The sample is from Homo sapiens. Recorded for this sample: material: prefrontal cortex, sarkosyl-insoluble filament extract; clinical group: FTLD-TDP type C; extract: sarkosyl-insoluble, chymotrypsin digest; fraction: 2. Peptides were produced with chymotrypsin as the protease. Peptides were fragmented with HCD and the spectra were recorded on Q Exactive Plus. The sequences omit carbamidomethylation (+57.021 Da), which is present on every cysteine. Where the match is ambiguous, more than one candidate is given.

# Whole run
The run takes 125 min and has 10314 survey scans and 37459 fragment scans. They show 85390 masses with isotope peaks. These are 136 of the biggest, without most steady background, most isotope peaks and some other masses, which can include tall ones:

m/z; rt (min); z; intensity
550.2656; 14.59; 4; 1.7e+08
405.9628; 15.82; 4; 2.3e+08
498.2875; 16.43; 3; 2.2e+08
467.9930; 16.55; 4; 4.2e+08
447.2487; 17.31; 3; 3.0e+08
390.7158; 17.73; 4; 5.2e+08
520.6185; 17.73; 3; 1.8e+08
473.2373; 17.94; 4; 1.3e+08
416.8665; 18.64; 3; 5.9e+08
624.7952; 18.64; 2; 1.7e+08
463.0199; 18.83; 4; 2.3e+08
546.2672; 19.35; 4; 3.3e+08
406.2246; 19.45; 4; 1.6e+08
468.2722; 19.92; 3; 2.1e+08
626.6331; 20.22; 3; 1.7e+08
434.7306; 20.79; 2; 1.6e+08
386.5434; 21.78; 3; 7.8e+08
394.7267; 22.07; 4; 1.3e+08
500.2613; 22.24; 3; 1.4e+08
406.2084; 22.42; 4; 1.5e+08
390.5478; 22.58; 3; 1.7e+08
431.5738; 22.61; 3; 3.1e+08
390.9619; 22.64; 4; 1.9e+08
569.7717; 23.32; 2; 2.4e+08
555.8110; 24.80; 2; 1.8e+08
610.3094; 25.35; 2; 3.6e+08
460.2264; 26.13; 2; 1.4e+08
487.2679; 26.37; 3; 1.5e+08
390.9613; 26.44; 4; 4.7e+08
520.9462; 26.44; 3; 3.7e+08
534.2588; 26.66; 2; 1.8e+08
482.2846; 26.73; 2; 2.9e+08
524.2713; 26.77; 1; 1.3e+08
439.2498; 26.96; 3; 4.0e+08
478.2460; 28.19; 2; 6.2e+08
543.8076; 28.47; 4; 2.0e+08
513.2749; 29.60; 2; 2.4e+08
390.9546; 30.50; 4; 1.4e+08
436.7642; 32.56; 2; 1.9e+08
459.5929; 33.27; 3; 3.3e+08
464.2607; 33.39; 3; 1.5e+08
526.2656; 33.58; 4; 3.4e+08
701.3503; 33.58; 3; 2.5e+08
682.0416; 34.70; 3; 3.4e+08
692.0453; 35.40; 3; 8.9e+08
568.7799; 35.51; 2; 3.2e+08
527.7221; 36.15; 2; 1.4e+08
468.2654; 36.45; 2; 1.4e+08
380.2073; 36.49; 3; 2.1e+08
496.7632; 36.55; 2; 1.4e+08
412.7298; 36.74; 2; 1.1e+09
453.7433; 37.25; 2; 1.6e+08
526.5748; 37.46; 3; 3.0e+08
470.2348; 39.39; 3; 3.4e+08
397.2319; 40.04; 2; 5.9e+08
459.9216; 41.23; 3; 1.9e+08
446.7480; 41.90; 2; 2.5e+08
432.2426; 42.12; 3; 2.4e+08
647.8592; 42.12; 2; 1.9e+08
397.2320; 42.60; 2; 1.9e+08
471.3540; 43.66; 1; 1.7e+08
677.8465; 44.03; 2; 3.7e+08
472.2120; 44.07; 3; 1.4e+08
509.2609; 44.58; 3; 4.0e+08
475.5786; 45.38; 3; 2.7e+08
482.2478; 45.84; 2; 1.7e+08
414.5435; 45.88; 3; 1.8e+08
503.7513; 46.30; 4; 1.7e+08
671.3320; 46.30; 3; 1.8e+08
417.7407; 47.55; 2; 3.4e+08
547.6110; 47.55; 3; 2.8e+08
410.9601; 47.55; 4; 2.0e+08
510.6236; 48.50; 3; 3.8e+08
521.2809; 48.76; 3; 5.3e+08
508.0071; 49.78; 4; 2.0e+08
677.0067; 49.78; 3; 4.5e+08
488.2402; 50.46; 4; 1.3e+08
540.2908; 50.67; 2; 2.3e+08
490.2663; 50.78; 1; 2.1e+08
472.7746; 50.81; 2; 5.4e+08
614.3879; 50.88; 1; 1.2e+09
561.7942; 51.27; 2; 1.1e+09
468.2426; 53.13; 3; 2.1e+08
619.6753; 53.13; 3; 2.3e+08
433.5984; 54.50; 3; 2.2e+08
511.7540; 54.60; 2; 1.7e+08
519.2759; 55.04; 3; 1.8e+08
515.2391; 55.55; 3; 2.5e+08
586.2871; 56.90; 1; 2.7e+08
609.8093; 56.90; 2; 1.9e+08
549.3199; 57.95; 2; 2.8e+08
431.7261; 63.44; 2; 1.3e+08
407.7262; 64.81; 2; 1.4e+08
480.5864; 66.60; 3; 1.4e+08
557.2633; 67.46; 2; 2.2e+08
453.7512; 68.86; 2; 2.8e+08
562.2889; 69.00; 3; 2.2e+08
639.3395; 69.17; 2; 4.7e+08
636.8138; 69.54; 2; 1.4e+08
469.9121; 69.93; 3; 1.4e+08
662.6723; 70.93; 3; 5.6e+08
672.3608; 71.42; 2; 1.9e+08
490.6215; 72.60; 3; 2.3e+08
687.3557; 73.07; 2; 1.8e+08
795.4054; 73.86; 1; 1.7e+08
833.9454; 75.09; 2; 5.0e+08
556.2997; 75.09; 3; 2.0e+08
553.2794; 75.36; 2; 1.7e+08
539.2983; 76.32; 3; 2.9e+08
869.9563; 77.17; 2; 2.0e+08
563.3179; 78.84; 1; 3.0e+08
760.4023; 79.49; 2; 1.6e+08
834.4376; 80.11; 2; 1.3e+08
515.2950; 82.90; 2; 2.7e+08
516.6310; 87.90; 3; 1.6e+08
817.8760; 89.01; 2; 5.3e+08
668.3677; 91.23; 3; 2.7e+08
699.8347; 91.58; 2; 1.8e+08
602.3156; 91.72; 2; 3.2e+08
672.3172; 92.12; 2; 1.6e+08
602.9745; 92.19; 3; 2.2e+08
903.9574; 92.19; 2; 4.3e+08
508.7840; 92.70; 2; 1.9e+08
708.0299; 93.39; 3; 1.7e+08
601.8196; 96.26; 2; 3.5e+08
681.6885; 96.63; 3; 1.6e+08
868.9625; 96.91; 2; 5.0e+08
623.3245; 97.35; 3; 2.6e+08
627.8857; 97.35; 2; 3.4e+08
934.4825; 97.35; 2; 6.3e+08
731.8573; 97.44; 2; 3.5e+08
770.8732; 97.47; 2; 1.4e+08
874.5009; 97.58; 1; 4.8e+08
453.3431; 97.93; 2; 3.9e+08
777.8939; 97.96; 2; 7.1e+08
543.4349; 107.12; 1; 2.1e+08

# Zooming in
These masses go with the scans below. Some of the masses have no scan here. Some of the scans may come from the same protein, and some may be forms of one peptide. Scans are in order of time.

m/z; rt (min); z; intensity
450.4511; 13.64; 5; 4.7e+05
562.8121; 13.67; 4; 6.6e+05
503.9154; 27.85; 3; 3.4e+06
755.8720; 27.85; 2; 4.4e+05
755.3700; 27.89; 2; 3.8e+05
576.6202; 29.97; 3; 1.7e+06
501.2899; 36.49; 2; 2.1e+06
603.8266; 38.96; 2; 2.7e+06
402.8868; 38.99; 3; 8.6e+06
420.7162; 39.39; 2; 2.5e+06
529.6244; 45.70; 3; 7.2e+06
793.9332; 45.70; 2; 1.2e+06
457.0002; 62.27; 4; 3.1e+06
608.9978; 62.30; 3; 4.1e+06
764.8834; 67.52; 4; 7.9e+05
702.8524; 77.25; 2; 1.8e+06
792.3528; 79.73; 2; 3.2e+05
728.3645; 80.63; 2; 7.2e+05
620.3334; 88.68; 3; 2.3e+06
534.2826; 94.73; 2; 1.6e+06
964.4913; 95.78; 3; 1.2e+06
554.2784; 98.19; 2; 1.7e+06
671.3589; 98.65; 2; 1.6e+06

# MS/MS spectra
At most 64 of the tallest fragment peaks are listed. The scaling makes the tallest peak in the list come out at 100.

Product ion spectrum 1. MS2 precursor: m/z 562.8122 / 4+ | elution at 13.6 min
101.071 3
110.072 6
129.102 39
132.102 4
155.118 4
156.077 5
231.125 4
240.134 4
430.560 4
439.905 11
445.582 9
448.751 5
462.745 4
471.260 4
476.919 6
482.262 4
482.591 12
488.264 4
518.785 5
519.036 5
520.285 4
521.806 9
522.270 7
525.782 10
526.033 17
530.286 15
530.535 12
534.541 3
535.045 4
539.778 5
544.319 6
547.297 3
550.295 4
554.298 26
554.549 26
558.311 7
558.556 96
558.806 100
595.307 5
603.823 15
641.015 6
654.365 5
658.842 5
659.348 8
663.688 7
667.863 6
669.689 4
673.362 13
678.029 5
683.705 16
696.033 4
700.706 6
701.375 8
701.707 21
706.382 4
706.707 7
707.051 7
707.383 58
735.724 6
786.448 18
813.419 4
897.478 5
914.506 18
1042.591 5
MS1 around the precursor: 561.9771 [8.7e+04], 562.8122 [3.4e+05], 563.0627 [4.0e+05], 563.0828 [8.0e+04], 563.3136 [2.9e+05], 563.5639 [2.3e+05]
First choice: KAQAREEKHQKQLERQQL (prob. 99%)
Source protein: Ezrin (EZR, P15311)
Fragment annotation: y1 at 132.102; y4 at 544.319; y5 at 673.362; y6 at 786.448; y7 at 914.506; y8 at 1042.591; y8++ at 521.806; y10++ at 654.365; y15+++ at 641.015; y16+++ at 683.705; y17+++ at 707.383; b7 at 813.419; b8++ at 471.260; b10++ at 603.823; b11++ at 667.863; b11+++ at 445.582; b12+++ at 488.264; b16+++ at 663.688; b17+++ at 706.382; y7-NH3 at 897.478; y7-H2O++ at 448.751; b8-NH3++ at 462.745; b10-NH3++ at 595.307; b11-NH3++ at 659.348; parent-H2O++++ at 558.311; parent-NH3++++ at 558.556; Imm-Q at 101.071; Imm-H at 110.072; parent-NH3++++ M+1 at 558.806

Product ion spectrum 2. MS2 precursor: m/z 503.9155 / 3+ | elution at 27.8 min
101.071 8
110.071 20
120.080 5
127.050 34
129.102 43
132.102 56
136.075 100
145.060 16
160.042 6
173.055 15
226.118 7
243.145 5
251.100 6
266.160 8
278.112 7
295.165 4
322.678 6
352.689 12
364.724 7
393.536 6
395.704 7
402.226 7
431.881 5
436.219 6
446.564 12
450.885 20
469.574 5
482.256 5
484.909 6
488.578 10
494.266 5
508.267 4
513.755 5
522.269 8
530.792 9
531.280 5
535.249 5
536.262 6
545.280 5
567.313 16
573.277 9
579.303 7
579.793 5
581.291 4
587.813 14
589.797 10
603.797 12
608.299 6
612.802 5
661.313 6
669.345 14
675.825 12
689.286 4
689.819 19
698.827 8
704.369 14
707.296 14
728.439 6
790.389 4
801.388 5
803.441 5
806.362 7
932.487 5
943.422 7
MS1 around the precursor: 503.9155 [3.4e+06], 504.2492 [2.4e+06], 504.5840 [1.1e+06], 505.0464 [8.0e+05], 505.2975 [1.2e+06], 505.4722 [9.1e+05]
First choice: GDYNKEVHKSGYL (prob. 99%)
Source protein: Ezrin (EZR, P15311)
Fragment annotation: y1 at 132.102; y2 at 295.165; y5 at 567.313; y6 at 704.369; y6++ at 352.689; y7 at 803.441; y7++ at 402.226; y8 at 932.487; y9++ at 530.792; y10++ at 587.813; y11++ at 669.345; y11+++ at 446.564; y12+++ at 484.909; b2 at 173.055; b6 at 707.296; b7 at 806.362; b8 at 943.422; b9++ at 536.262; b11++ at 608.299; b12++ at 689.819; y10-NH3++ at 579.303; b6-H2O at 689.286; a2 at 145.060; NK internal at 243.145; HK internal at 266.160; YN internal at 278.112; KSGY internal at 436.219; YNKE internal at 535.249; Imm-H at 110.071; Imm-Y at 136.075

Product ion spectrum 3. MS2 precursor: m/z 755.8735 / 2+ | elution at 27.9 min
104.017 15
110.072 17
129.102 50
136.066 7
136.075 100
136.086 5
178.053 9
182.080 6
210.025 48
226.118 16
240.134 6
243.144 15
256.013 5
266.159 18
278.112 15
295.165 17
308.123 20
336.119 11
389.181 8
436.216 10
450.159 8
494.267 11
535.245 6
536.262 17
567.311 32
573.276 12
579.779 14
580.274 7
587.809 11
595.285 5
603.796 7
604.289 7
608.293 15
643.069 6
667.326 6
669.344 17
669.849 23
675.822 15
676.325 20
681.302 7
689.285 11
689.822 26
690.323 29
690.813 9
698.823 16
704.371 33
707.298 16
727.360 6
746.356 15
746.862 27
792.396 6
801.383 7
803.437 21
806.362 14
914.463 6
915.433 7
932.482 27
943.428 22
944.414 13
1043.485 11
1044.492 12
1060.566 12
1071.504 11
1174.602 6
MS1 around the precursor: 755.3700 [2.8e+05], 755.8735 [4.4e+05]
First choice: GDYNKEVHKSGYL selected as M+1 (prob. 99%)
Source protein: Ezrin (EZR, P15311)
Fragment annotation: y2 at 295.165; y5 at 567.311; y6 at 704.371; y7 at 803.437; y8 at 932.482; y9 at 1060.566; y10 at 1174.602; y10++ at 587.809; y11++ at 669.344; b3 at 336.119; b4 at 450.159; b6 at 707.298; b7 at 806.362; b8 at 943.428; b9 at 1071.504; b9++ at 536.262; b10++ at 579.779; b11++ at 608.293; b12++ at 689.822; y8-H2O at 914.463; b6-H2O at 689.285; b12-NH3++ at 681.302; a3 at 308.123; a8 at 915.433; parent-H2O++ at 746.356; parent-NH3++ at 746.862; NK internal at 243.144; HK internal at 266.159; YN internal at 278.112; KSGY internal at 436.216; KEVH internal at 494.267; Imm-H at 110.072; Imm-Y at 136.075; y11++ M+1 at 669.849; b12++ M+1 at 690.323

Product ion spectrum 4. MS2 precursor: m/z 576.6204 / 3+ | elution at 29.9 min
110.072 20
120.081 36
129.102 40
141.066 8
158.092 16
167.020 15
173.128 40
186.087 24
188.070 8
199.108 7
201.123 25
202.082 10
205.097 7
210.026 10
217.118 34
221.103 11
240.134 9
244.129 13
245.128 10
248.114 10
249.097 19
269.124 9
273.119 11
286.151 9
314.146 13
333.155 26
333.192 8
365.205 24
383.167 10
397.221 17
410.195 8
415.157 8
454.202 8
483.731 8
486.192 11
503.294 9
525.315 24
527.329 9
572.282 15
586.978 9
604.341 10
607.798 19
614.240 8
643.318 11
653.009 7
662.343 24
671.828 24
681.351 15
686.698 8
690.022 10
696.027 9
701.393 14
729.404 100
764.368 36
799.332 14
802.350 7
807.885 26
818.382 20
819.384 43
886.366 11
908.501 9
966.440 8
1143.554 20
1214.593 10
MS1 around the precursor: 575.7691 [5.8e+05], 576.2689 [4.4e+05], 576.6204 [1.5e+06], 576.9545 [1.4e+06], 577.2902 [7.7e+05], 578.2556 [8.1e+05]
First choice: LSGGAGAAGGGGADPGNKKW (prob. 90%)
Source protein: Transcriptional repressor protein YY1 (YY1, P25490)
Fragment annotation: y1 at 205.097; y2 at 333.192; y6 at 729.404; y6++ at 365.205; y12 at 1143.554; y12++ at 572.282; y13 at 1214.593; y13++ at 607.798; y14++ at 643.318; y15++ at 671.828; y18++ at 764.368; y19++ at 807.885; b2 at 201.123; b3-H2O at 240.134; a2 at 173.128; GGA internal at 186.087; SGG internal at 202.082; PGN internal at 269.124; SGGA internal at 273.119; PGNK internal at 397.221; PGNKK internal at 525.315

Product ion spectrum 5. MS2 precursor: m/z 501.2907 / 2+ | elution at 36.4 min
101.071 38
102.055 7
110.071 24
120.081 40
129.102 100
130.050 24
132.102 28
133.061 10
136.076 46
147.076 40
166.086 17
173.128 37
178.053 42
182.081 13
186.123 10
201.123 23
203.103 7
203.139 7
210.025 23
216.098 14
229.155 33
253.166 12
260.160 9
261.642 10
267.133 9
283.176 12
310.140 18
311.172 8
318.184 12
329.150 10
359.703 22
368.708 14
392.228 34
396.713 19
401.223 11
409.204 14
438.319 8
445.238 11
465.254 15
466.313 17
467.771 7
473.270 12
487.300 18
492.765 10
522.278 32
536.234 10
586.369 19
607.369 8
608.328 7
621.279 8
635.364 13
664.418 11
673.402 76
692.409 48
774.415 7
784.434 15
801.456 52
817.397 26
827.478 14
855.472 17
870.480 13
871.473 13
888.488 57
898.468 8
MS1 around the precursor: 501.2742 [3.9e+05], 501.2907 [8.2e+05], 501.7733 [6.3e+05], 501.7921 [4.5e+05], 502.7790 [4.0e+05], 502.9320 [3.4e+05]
First choice: LSQSVRQAL (prob. 99%)
Source protein: Delta-1-pyrroline-5-carboxylate synthase (ALDH18A1, P54886)
Fragment annotation: y1 at 132.102; y2 at 203.139; y4 at 487.300; y5 at 586.369; y6 at 673.402; y7 at 801.456; y8 at 888.488; b2 at 201.123; b8 at 870.480; y7-NH3 at 784.434; y7-H2O++ at 392.228; y8-NH3 at 871.473; b3-H2O at 311.172; a2 at 173.128; Imm-Q at 101.071

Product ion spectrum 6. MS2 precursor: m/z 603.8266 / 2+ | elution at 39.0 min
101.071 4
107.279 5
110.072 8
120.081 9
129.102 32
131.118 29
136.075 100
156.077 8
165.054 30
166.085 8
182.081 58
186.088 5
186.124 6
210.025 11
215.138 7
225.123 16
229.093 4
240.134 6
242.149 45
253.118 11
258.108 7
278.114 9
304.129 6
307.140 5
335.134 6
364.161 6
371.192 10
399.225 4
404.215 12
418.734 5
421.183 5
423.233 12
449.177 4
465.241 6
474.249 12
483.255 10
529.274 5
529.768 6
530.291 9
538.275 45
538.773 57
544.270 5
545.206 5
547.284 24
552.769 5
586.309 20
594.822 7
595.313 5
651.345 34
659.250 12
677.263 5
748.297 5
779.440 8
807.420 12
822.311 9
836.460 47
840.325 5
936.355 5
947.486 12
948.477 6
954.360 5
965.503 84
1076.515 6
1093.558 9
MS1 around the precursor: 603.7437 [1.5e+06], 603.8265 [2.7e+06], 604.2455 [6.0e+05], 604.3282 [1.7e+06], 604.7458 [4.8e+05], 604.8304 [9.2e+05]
First choice: IQEGKLDRTF (prob. 99%)
Source protein: NADH dehydrogenase [ubiquinone] 1 beta subcomplex subunit 4 (NDUFB4, O95168)
Fragment annotation: y1 at 166.085; y3 at 423.233; y5 at 651.345; y6 at 779.440; y7 at 836.460; y7++ at 418.734; y8 at 965.503; y8++ at 483.255; y9 at 1093.558; y9++ at 547.284; b2 at 242.149; b3 at 371.192; y8-H2O at 947.486; y8-NH3 at 948.477; y8-H2O++ at 474.249; y9-H2O++ at 538.275; y9-NH3++ at 538.773; b2-NH3 at 225.123; parent-H2O++ at 594.822; parent-NH3++ at 595.313; GK internal at 186.124; QE internal at 258.108; Imm-Q at 101.071; Imm-F at 120.081

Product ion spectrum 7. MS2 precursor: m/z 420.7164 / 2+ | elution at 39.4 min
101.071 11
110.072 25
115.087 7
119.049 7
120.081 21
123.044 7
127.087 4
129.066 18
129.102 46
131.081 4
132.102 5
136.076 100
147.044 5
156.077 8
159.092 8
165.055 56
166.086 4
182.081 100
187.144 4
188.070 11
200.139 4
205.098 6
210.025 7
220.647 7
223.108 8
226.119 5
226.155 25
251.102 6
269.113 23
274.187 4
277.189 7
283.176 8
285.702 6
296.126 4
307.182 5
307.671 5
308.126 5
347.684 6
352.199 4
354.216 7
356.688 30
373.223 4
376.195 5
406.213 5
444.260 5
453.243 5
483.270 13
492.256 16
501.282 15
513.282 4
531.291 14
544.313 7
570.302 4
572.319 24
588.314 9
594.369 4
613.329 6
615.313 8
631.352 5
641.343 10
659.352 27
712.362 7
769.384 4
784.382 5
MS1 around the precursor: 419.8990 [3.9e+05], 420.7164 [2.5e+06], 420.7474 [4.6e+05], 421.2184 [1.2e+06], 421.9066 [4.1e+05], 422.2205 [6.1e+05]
First choice: AGPKFASY (prob. 99%)
Source protein: Delta-1-pyrroline-5-carboxylate synthase (ALDH18A1, P54886)
Fragment annotation: y1 at 182.081; y2 at 269.113; y5 at 615.313; y6 at 712.362; y6++ at 356.688; y7 at 769.384; b2 at 129.066; b3 at 226.119; b4 at 354.216; b5 at 501.282; b6 at 572.319; b7 at 659.352; y2-H2O at 251.102; y6-H2O++ at 347.684; y7-H2O++ at 376.195; b5-H2O at 483.270; b7-H2O at 641.343; a2 at 101.071; a7 at 631.352; PK internal at 226.155; GPK internal at 283.176; PKF internal at 373.223; PKFA internal at 444.260; PKFAS internal at 531.291; Imm-F at 120.081; Imm-Y at 136.076

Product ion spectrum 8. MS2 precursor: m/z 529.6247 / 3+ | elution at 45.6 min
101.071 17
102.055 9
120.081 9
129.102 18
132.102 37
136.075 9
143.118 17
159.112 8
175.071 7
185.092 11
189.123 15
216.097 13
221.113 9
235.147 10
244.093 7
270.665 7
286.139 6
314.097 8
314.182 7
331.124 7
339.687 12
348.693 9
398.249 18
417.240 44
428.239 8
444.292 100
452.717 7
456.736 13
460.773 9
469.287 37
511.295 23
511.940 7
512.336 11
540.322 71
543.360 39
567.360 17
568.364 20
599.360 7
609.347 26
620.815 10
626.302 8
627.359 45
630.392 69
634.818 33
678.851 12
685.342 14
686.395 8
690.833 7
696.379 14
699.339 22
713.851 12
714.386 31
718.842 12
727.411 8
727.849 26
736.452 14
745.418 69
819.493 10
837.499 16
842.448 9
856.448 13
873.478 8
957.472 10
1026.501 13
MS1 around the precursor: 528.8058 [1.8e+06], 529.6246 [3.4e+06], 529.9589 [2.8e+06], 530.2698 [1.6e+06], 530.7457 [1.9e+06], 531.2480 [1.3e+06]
First choice: RQIAASSQDSVGRVL (prob. 99%)
Source protein: Delta-1-pyrroline-5-carboxylate synthase (ALDH18A1, P54886)
Fragment annotation: y1 at 132.102; y4 at 444.292; y5 at 543.360; y6 at 630.392; y7 at 745.418; y8 at 873.478; b3 at 398.249; b4 at 469.287; b4++ at 235.147; b5 at 540.322; b5++ at 270.665; b6 at 627.359; b6++ at 314.182; b7 at 714.386; b8 at 842.448; b9 at 957.472; b13++ at 678.851; y7-H2O at 727.411; y8-NH3 at 856.448; y8-H2O++ at 428.239; b6-H2O at 609.347; b7-H2O at 696.379; b7-H2O++ at 348.693; b10-H2O at 1026.501; a6 at 599.360; a7 at 686.395; SS internal at 175.071; SQ internal at 216.097; QD internal at 244.093; SQD internal at 331.124; Imm-Q at 101.071

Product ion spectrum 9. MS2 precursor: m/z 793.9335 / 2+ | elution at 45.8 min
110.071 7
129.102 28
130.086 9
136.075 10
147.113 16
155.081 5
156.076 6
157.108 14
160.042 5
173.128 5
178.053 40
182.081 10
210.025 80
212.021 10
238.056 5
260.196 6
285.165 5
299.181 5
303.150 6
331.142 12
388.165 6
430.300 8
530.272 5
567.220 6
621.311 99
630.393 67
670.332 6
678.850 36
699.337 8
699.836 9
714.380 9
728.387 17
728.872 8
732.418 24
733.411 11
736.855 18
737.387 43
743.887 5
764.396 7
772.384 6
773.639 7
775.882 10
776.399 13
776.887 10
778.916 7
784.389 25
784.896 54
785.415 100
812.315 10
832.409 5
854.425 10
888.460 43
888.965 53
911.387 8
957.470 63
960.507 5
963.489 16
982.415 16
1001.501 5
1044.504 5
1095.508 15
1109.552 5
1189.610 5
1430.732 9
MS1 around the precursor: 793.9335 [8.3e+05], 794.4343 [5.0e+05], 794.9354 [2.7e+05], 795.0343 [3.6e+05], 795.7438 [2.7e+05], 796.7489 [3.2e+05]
Same neutral mass as scan 8, at another charge and at about the same time. Shared peaks include scan 8's b7, b9, b13++ and y6.
First choice: RQIAASSQDSVGRVL (prob. 99%)
Source protein: Delta-1-pyrroline-5-carboxylate synthase (ALDH18A1, P54886)
Fragment annotation: y6 at 630.393; y9 at 960.507; y12 at 1189.610; b2 at 285.165; b7 at 714.380; b9 at 957.470; b10 at 1044.504; b13++ at 678.850; b14++ at 728.387; b13-NH3++ at 670.332; parent-NH3++ at 785.415

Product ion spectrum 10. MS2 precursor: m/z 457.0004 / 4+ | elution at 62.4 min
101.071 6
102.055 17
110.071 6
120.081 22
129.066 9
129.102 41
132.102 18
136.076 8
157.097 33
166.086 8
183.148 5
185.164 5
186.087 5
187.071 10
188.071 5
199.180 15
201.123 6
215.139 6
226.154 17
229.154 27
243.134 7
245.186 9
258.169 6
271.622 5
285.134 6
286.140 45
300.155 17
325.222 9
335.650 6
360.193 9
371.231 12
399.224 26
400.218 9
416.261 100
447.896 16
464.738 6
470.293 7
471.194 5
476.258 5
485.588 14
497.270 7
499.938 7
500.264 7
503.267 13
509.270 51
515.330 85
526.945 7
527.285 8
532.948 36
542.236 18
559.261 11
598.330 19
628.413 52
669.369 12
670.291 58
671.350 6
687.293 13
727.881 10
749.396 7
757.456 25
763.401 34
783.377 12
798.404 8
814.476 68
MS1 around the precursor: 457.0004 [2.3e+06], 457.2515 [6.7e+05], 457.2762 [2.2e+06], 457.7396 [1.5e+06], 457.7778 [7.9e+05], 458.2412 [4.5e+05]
First choice: ANKKDLEEAEGRLAAPL (prob. 99%)
Source protein: Delta-1-pyrroline-5-carboxylate synthase (ALDH18A1, P54886)
Fragment annotation: y1 at 132.102; y2 at 229.154; y4 at 371.231; b2 at 186.087; b7++ at 400.218; b8++ at 464.738; b9++ at 500.264; b12+++ at 447.896; b13++ at 727.881; b13+++ at 485.588; b14++ at 763.401; b14+++ at 509.270; b15+++ at 532.948; Imm-E at 102.055

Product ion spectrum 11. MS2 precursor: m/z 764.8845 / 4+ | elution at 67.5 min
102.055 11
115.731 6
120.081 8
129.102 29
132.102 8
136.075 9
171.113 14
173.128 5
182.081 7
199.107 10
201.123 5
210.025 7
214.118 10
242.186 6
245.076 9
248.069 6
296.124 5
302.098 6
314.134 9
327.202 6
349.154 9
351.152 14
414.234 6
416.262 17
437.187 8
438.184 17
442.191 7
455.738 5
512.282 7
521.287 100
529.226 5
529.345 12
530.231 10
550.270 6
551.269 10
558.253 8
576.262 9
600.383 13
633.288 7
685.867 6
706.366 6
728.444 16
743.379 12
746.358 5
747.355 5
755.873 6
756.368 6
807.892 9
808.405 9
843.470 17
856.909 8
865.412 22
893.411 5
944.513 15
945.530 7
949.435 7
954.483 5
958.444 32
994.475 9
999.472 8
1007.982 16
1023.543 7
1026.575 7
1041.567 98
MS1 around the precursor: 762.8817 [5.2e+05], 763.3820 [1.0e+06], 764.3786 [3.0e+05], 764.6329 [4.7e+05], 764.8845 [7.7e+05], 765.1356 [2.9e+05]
First choice: IKQVNKSIDGTADDEDEGVPTDQAIRAGL selected as M+1 (prob. 98%)
Source protein: Sister chromatid cohesion protein PDS5 homolog B (PDS5B, Q9NTI5)
Fragment annotation: y1 at 132.102; y4 at 416.262; y5 at 529.345; y6 at 600.383; y7 at 728.444; y8 at 843.470; y9 at 944.513; y10 at 1041.567; y10++ at 521.287; b2 at 242.186; b13++ at 685.867; b14++ at 743.379; b15++ at 807.892; b16++ at 865.412; b18++ at 958.444; b19++ at 1007.982; y2-H2O at 171.113; y10-H2O++ at 512.282; b16-NH3++ at 856.909; b18-H2O++ at 949.435; b19-NH3++ at 999.472; SI-CO internal at 173.128; PT internal at 199.107; SI internal at 201.123; VN internal at 214.118; DE internal at 245.076; PTD-H2O internal at 296.124; ADD internal at 302.098; PTD internal at 314.134; PTDQ internal at 442.191; Imm-E at 102.055

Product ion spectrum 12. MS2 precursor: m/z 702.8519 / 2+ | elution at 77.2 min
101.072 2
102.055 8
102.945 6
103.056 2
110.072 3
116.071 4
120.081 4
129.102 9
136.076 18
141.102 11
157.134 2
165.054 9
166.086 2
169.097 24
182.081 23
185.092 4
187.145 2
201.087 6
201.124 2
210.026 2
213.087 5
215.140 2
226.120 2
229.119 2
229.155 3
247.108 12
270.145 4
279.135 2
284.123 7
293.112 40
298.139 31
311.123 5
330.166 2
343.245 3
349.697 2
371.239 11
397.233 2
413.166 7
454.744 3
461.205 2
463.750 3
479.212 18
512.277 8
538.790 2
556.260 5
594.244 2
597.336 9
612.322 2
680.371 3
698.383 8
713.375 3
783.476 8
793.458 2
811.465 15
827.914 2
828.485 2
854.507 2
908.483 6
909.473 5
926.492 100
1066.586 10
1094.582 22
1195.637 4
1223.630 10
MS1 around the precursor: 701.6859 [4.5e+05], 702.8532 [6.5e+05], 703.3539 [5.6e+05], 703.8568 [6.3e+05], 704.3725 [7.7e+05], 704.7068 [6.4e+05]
First choice: RTLPETLDPAEY (prob. 99%)
Source protein: NADH dehydrogenase [ubiquinone] 1 beta subcomplex subunit 4 (NDUFB4, O95168)
Fragment annotation: y1 at 182.081; y2 at 311.123; y4 at 479.212; y5 at 594.244; b3 at 371.239; b5 at 597.336; b6 at 698.383; b6++ at 349.697; b7 at 811.465; b8 at 926.492; b8++ at 463.750; b9++ at 512.277; b10 at 1094.582; b11 at 1223.630; b11++ at 612.322; y2-H2O at 293.112; y4-H2O at 461.205; b6-H2O at 680.371; b7-H2O at 793.458; b7-H2O++ at 397.233; b8-H2O at 908.483; b8-NH3 at 909.473; b8-H2O++ at 454.744; b10-H2O++ at 538.790; a3 at 343.245; a7 at 783.476; a10 at 1066.586; a11 at 1195.637; PA-CO internal at 141.102; PA internal at 169.097; DP-CO internal at 185.092; TL-CO internal at 187.145; AE internal at 201.087; LD-CO internal at 201.124; DP internal at 213.087; TL internal at 215.140; LD internal at 229.119; DPA internal at 284.123; PAE internal at 298.139; TLD internal at 330.166; DPAE internal at 413.166; PETLD internal at 556.260; Imm-E at 102.055; Imm-Y at 136.076

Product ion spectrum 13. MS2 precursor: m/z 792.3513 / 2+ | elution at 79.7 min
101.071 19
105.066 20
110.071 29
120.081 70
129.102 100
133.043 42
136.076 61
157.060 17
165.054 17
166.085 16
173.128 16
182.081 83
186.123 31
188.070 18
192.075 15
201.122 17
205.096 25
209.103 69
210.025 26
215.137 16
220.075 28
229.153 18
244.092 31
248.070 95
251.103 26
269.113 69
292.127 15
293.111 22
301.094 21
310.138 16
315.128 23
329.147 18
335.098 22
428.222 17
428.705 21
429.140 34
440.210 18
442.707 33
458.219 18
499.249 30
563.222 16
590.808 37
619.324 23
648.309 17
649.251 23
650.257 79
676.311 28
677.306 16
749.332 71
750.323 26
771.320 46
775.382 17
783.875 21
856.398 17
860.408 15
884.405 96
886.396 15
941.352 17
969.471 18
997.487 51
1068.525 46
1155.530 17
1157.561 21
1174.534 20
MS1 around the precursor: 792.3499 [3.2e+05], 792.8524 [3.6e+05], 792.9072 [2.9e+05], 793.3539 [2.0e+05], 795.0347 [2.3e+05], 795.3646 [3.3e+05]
First choice: AHPMYGNILASCSY (prob. 99%)
Source protein: Protein SEC13 homolog (SEC13, P55735)
Fragment annotation: y1 at 182.081; y2 at 269.113; y3 at 429.140; b2 at 209.103; b7 at 771.320; b8 at 884.405; b8++ at 442.707; b9 at 997.487; b9++ at 499.249; b10 at 1068.525; y2-H2O at 251.103; SCS internal at 335.098; PMYGN internal at 563.222; PMYGNI internal at 676.311; Imm-H at 110.071; Imm-C(cam) at 133.043; Imm-Y at 136.076

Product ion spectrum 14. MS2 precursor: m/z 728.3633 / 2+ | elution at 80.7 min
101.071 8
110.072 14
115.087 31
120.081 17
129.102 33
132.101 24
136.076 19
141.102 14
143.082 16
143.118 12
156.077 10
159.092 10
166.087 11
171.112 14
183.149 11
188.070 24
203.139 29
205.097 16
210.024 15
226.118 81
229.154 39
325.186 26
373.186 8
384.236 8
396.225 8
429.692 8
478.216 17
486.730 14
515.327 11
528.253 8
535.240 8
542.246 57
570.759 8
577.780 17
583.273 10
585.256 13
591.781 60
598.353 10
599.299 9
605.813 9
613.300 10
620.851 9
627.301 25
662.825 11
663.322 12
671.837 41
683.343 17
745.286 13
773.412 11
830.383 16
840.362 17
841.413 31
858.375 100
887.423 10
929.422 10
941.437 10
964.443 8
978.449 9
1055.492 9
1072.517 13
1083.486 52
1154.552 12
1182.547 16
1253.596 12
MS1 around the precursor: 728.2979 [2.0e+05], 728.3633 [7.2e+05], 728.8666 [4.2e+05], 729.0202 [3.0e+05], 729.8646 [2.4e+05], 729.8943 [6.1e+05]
First choice: ESRPDCLPQVAAL (prob. 99%)
Source protein: Delta-1-pyrroline-5-carboxylate synthase (ALDH18A1, P54886)
Fragment annotation: y1 at 132.101; y2 at 203.139; y6 at 598.353; b3 at 373.186; b5 at 585.256; b6 at 745.286; b7 at 858.375; b7++ at 429.692; b8++ at 478.216; b9 at 1083.486; b9++ at 542.246; b10 at 1182.547; b10++ at 591.781; b11 at 1253.596; b11++ at 627.301; b12++ at 662.825; b7-H2O at 840.362; b10-NH3++ at 583.273; a7 at 830.383; a9 at 1055.492; a10 at 1154.552; PQV internal at 325.186; PQVA internal at 396.225; Imm-Q at 101.071; b12++ M+1 at 663.322

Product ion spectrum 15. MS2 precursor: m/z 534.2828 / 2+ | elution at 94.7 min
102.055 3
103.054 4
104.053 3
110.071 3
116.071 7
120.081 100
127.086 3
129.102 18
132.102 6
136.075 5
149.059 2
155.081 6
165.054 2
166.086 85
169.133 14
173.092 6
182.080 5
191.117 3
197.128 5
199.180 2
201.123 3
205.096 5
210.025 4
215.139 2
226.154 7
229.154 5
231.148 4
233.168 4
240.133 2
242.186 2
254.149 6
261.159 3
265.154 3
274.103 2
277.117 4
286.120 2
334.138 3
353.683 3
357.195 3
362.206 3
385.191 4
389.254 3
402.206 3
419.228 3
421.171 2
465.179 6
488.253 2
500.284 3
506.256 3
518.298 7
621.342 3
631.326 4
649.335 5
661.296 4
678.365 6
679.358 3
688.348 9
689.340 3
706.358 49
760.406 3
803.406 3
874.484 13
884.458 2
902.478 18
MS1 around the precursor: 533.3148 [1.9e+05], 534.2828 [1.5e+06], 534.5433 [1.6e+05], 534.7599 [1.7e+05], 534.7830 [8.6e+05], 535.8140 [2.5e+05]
First choice: KIFEMGPVF (prob. 99%)
Source protein: Cytochrome c oxidase subunit 2 (MT-CO2, P00403)
Fragment annotation: y1 at 166.086; y2 at 265.154; y3 at 362.206; y4 at 419.228; b2 at 242.186; b3 at 389.254; b4 at 518.298; b5 at 649.335; b6 at 706.358; b6++ at 353.683; b7 at 803.406; b7++ at 402.206; b8 at 902.478; y6-H2O at 661.296; b4-H2O at 500.284; b5-H2O at 631.326; b6-H2O at 688.348; a5 at 621.342; a6 at 678.365; a8 at 874.484; GP-CO internal at 127.086; GP internal at 155.081; PV-CO internal at 169.133; PV internal at 197.128; GPV internal at 254.149; IF internal at 261.159; FE internal at 277.117; MGP internal at 286.120; MGPV internal at 385.191; FEMG internal at 465.179; Imm-E at 102.055; Imm-M at 104.053; Imm-F at 120.081

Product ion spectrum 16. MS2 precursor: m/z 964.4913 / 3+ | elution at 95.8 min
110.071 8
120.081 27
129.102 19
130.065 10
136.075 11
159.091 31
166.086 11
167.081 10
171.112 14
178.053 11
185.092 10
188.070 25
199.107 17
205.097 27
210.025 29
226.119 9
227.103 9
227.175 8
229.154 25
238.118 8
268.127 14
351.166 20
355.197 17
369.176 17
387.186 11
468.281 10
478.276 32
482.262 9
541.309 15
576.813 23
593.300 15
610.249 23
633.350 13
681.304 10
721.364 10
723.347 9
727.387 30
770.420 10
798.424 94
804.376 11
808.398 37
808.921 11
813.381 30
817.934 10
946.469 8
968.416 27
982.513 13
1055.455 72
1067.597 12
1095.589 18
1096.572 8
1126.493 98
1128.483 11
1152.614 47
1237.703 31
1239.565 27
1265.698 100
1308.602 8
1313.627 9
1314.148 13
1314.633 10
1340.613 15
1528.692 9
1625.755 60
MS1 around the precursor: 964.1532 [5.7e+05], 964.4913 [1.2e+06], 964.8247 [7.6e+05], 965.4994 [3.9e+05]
First choice: VRDVAWAPSIGLPTSTIASCSQDGRVF selected as M+1 (prob. 99%)
Source protein: Protein SEC13 homolog (SEC13, P55735)
Fragment annotation: y1 at 166.086; y4 at 478.276; y5 at 593.300; y6 at 721.364; y7 at 808.398; y8 at 968.416; y9 at 1055.455; y10 at 1126.493; y11 at 1239.565; y12 at 1340.613; y14 at 1528.692; y15 at 1625.755; y15++ at 813.381; b5 at 541.309; b6 at 727.387; b7 at 798.424; b9 at 982.513; b10 at 1095.589; b11 at 1152.614; b11++ at 576.813; b12 at 1265.698; b12++ at 633.350; y15-H2O++ at 804.376; y18-NH3++ at 946.469; b2-NH3++ at 120.081; b6-H2O++ at 355.197; b16-NH3++ at 817.934; a10 at 1067.597; a12 at 1237.703; PS-H2O internal at 167.081; VA internal at 171.112; PS internal at 185.092; PT internal at 199.107; PTST internal at 387.186; PSIGL internal at 468.281; Imm-W at 159.091

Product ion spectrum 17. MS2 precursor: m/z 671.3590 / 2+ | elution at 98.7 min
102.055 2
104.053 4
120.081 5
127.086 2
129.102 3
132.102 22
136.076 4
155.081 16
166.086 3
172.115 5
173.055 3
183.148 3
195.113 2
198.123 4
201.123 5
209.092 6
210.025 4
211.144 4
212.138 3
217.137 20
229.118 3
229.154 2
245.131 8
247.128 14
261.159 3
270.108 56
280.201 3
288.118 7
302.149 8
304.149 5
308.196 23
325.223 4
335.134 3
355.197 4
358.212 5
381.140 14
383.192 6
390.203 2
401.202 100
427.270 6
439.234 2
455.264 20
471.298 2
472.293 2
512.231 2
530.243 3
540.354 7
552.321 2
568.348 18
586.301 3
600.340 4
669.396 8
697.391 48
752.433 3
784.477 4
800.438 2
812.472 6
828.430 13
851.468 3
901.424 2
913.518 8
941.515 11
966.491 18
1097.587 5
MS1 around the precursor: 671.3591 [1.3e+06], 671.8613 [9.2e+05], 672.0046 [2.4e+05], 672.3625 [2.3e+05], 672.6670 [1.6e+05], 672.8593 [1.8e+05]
First choice: MLPPLFLEPGDL (prob. 99%)
Source protein: Cytochrome c oxidase subunit 2 (MT-CO2, P00403)
Fragment annotation: y1 at 132.102; y2 at 247.128; y3 at 304.149; y4 at 401.202; y5 at 530.243; y10 at 1097.587; b2 at 245.131; b4 at 439.234; b5 at 552.321; b7 at 812.472; b8 at 941.515; y2-H2O at 229.118; y4-H2O at 383.192; y5-H2O at 512.231; a2 at 217.137; a7 at 784.477; a8 at 913.518; PGD internal at 270.108; LPP internal at 308.196; PLF internal at 358.212; FLE internal at 390.203; PPLF internal at 455.264; PLFL internal at 471.298; PPLFL internal at 568.348; PLFLE internal at 600.340; PPLFLE internal at 697.391; Imm-E at 102.055; Imm-M at 104.053; Imm-F at 120.081

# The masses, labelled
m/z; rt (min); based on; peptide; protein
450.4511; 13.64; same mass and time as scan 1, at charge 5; KAQAREEKHQKQLERQQL; EZR
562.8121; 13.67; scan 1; KAQAREEKHQKQLERQQL; EZR
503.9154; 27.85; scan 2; GDYNKEVHKSGYL; EZR
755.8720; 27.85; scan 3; GDYNKEVHKSGYL selected as M+1; EZR
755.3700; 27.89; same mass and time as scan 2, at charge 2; GDYNKEVHKSGYL; EZR
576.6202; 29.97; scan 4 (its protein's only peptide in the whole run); LSGGAGAAGGGGADPGNKKW; YY1 (rests on one peptide)
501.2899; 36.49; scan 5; LSQSVRQAL; ALDH18A1
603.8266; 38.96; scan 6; IQEGKLDRTF; NDUFB4
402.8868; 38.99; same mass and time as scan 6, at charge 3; IQEGKLDRTF; NDUFB4
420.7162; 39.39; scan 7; AGPKFASY; ALDH18A1
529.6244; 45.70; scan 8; RQIAASSQDSVGRVL; ALDH18A1
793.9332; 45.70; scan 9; RQIAASSQDSVGRVL; ALDH18A1
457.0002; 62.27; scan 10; ANKKDLEEAEGRLAAPL; ALDH18A1
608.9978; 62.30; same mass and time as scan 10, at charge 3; ANKKDLEEAEGRLAAPL; ALDH18A1
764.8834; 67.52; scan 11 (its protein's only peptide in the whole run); IKQVNKSIDGTADDEDEGVPTDQAIRAGL selected as M+1; PDS5B (rests on one peptide)
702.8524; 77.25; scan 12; RTLPETLDPAEY; NDUFB4
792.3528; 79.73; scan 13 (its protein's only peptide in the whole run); AHPMYGNILASCSY; SEC13 (rests on one peptide)
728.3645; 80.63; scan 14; ESRPDCLPQVAAL; ALDH18A1
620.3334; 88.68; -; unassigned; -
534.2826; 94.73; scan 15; KIFEMGPVF; MT-CO2
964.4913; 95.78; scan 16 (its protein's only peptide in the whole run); VRDVAWAPSIGLPTSTIASCSQDGRVF selected as M+1; SEC13 (rests on one peptide)
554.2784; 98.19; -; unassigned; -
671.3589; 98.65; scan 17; MLPPLFLEPGDL; MT-CO2

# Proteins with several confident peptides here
- Scans 1, 2 and 3: 2 peptides of Ezrin (EZR, P15311). These scans cover residues 135-147 and 306-323 of its 586 residues.
- Scans 5, 7, 8, 9, 10 and 14: 5 peptides of Delta-1-pyrroline-5-carboxylate synthase (ALDH18A1, P54886). These scans cover residues 133-141, 406-422, 441-455, 481-493 and 646-653 of its 795 residues.
- Scans 6 and 12: 2 peptides of NADH dehydrogenase [ubiquinone] 1 beta subcomplex subunit 4 (NDUFB4, O95168). These scans cover residues 12-23 and 116-125 of its 129 residues.
- Scans 13 and 16: 2 peptides of Protein SEC13 homolog (SEC13, P55735). These scans cover residues 66-79 and 215-241 of its 322 residues.
- Scans 15 and 17: 2 peptides of Cytochrome c oxidase subunit 2 (MT-CO2, P00403). These scans cover residues 122-133 and 217-225 of its 227 residues.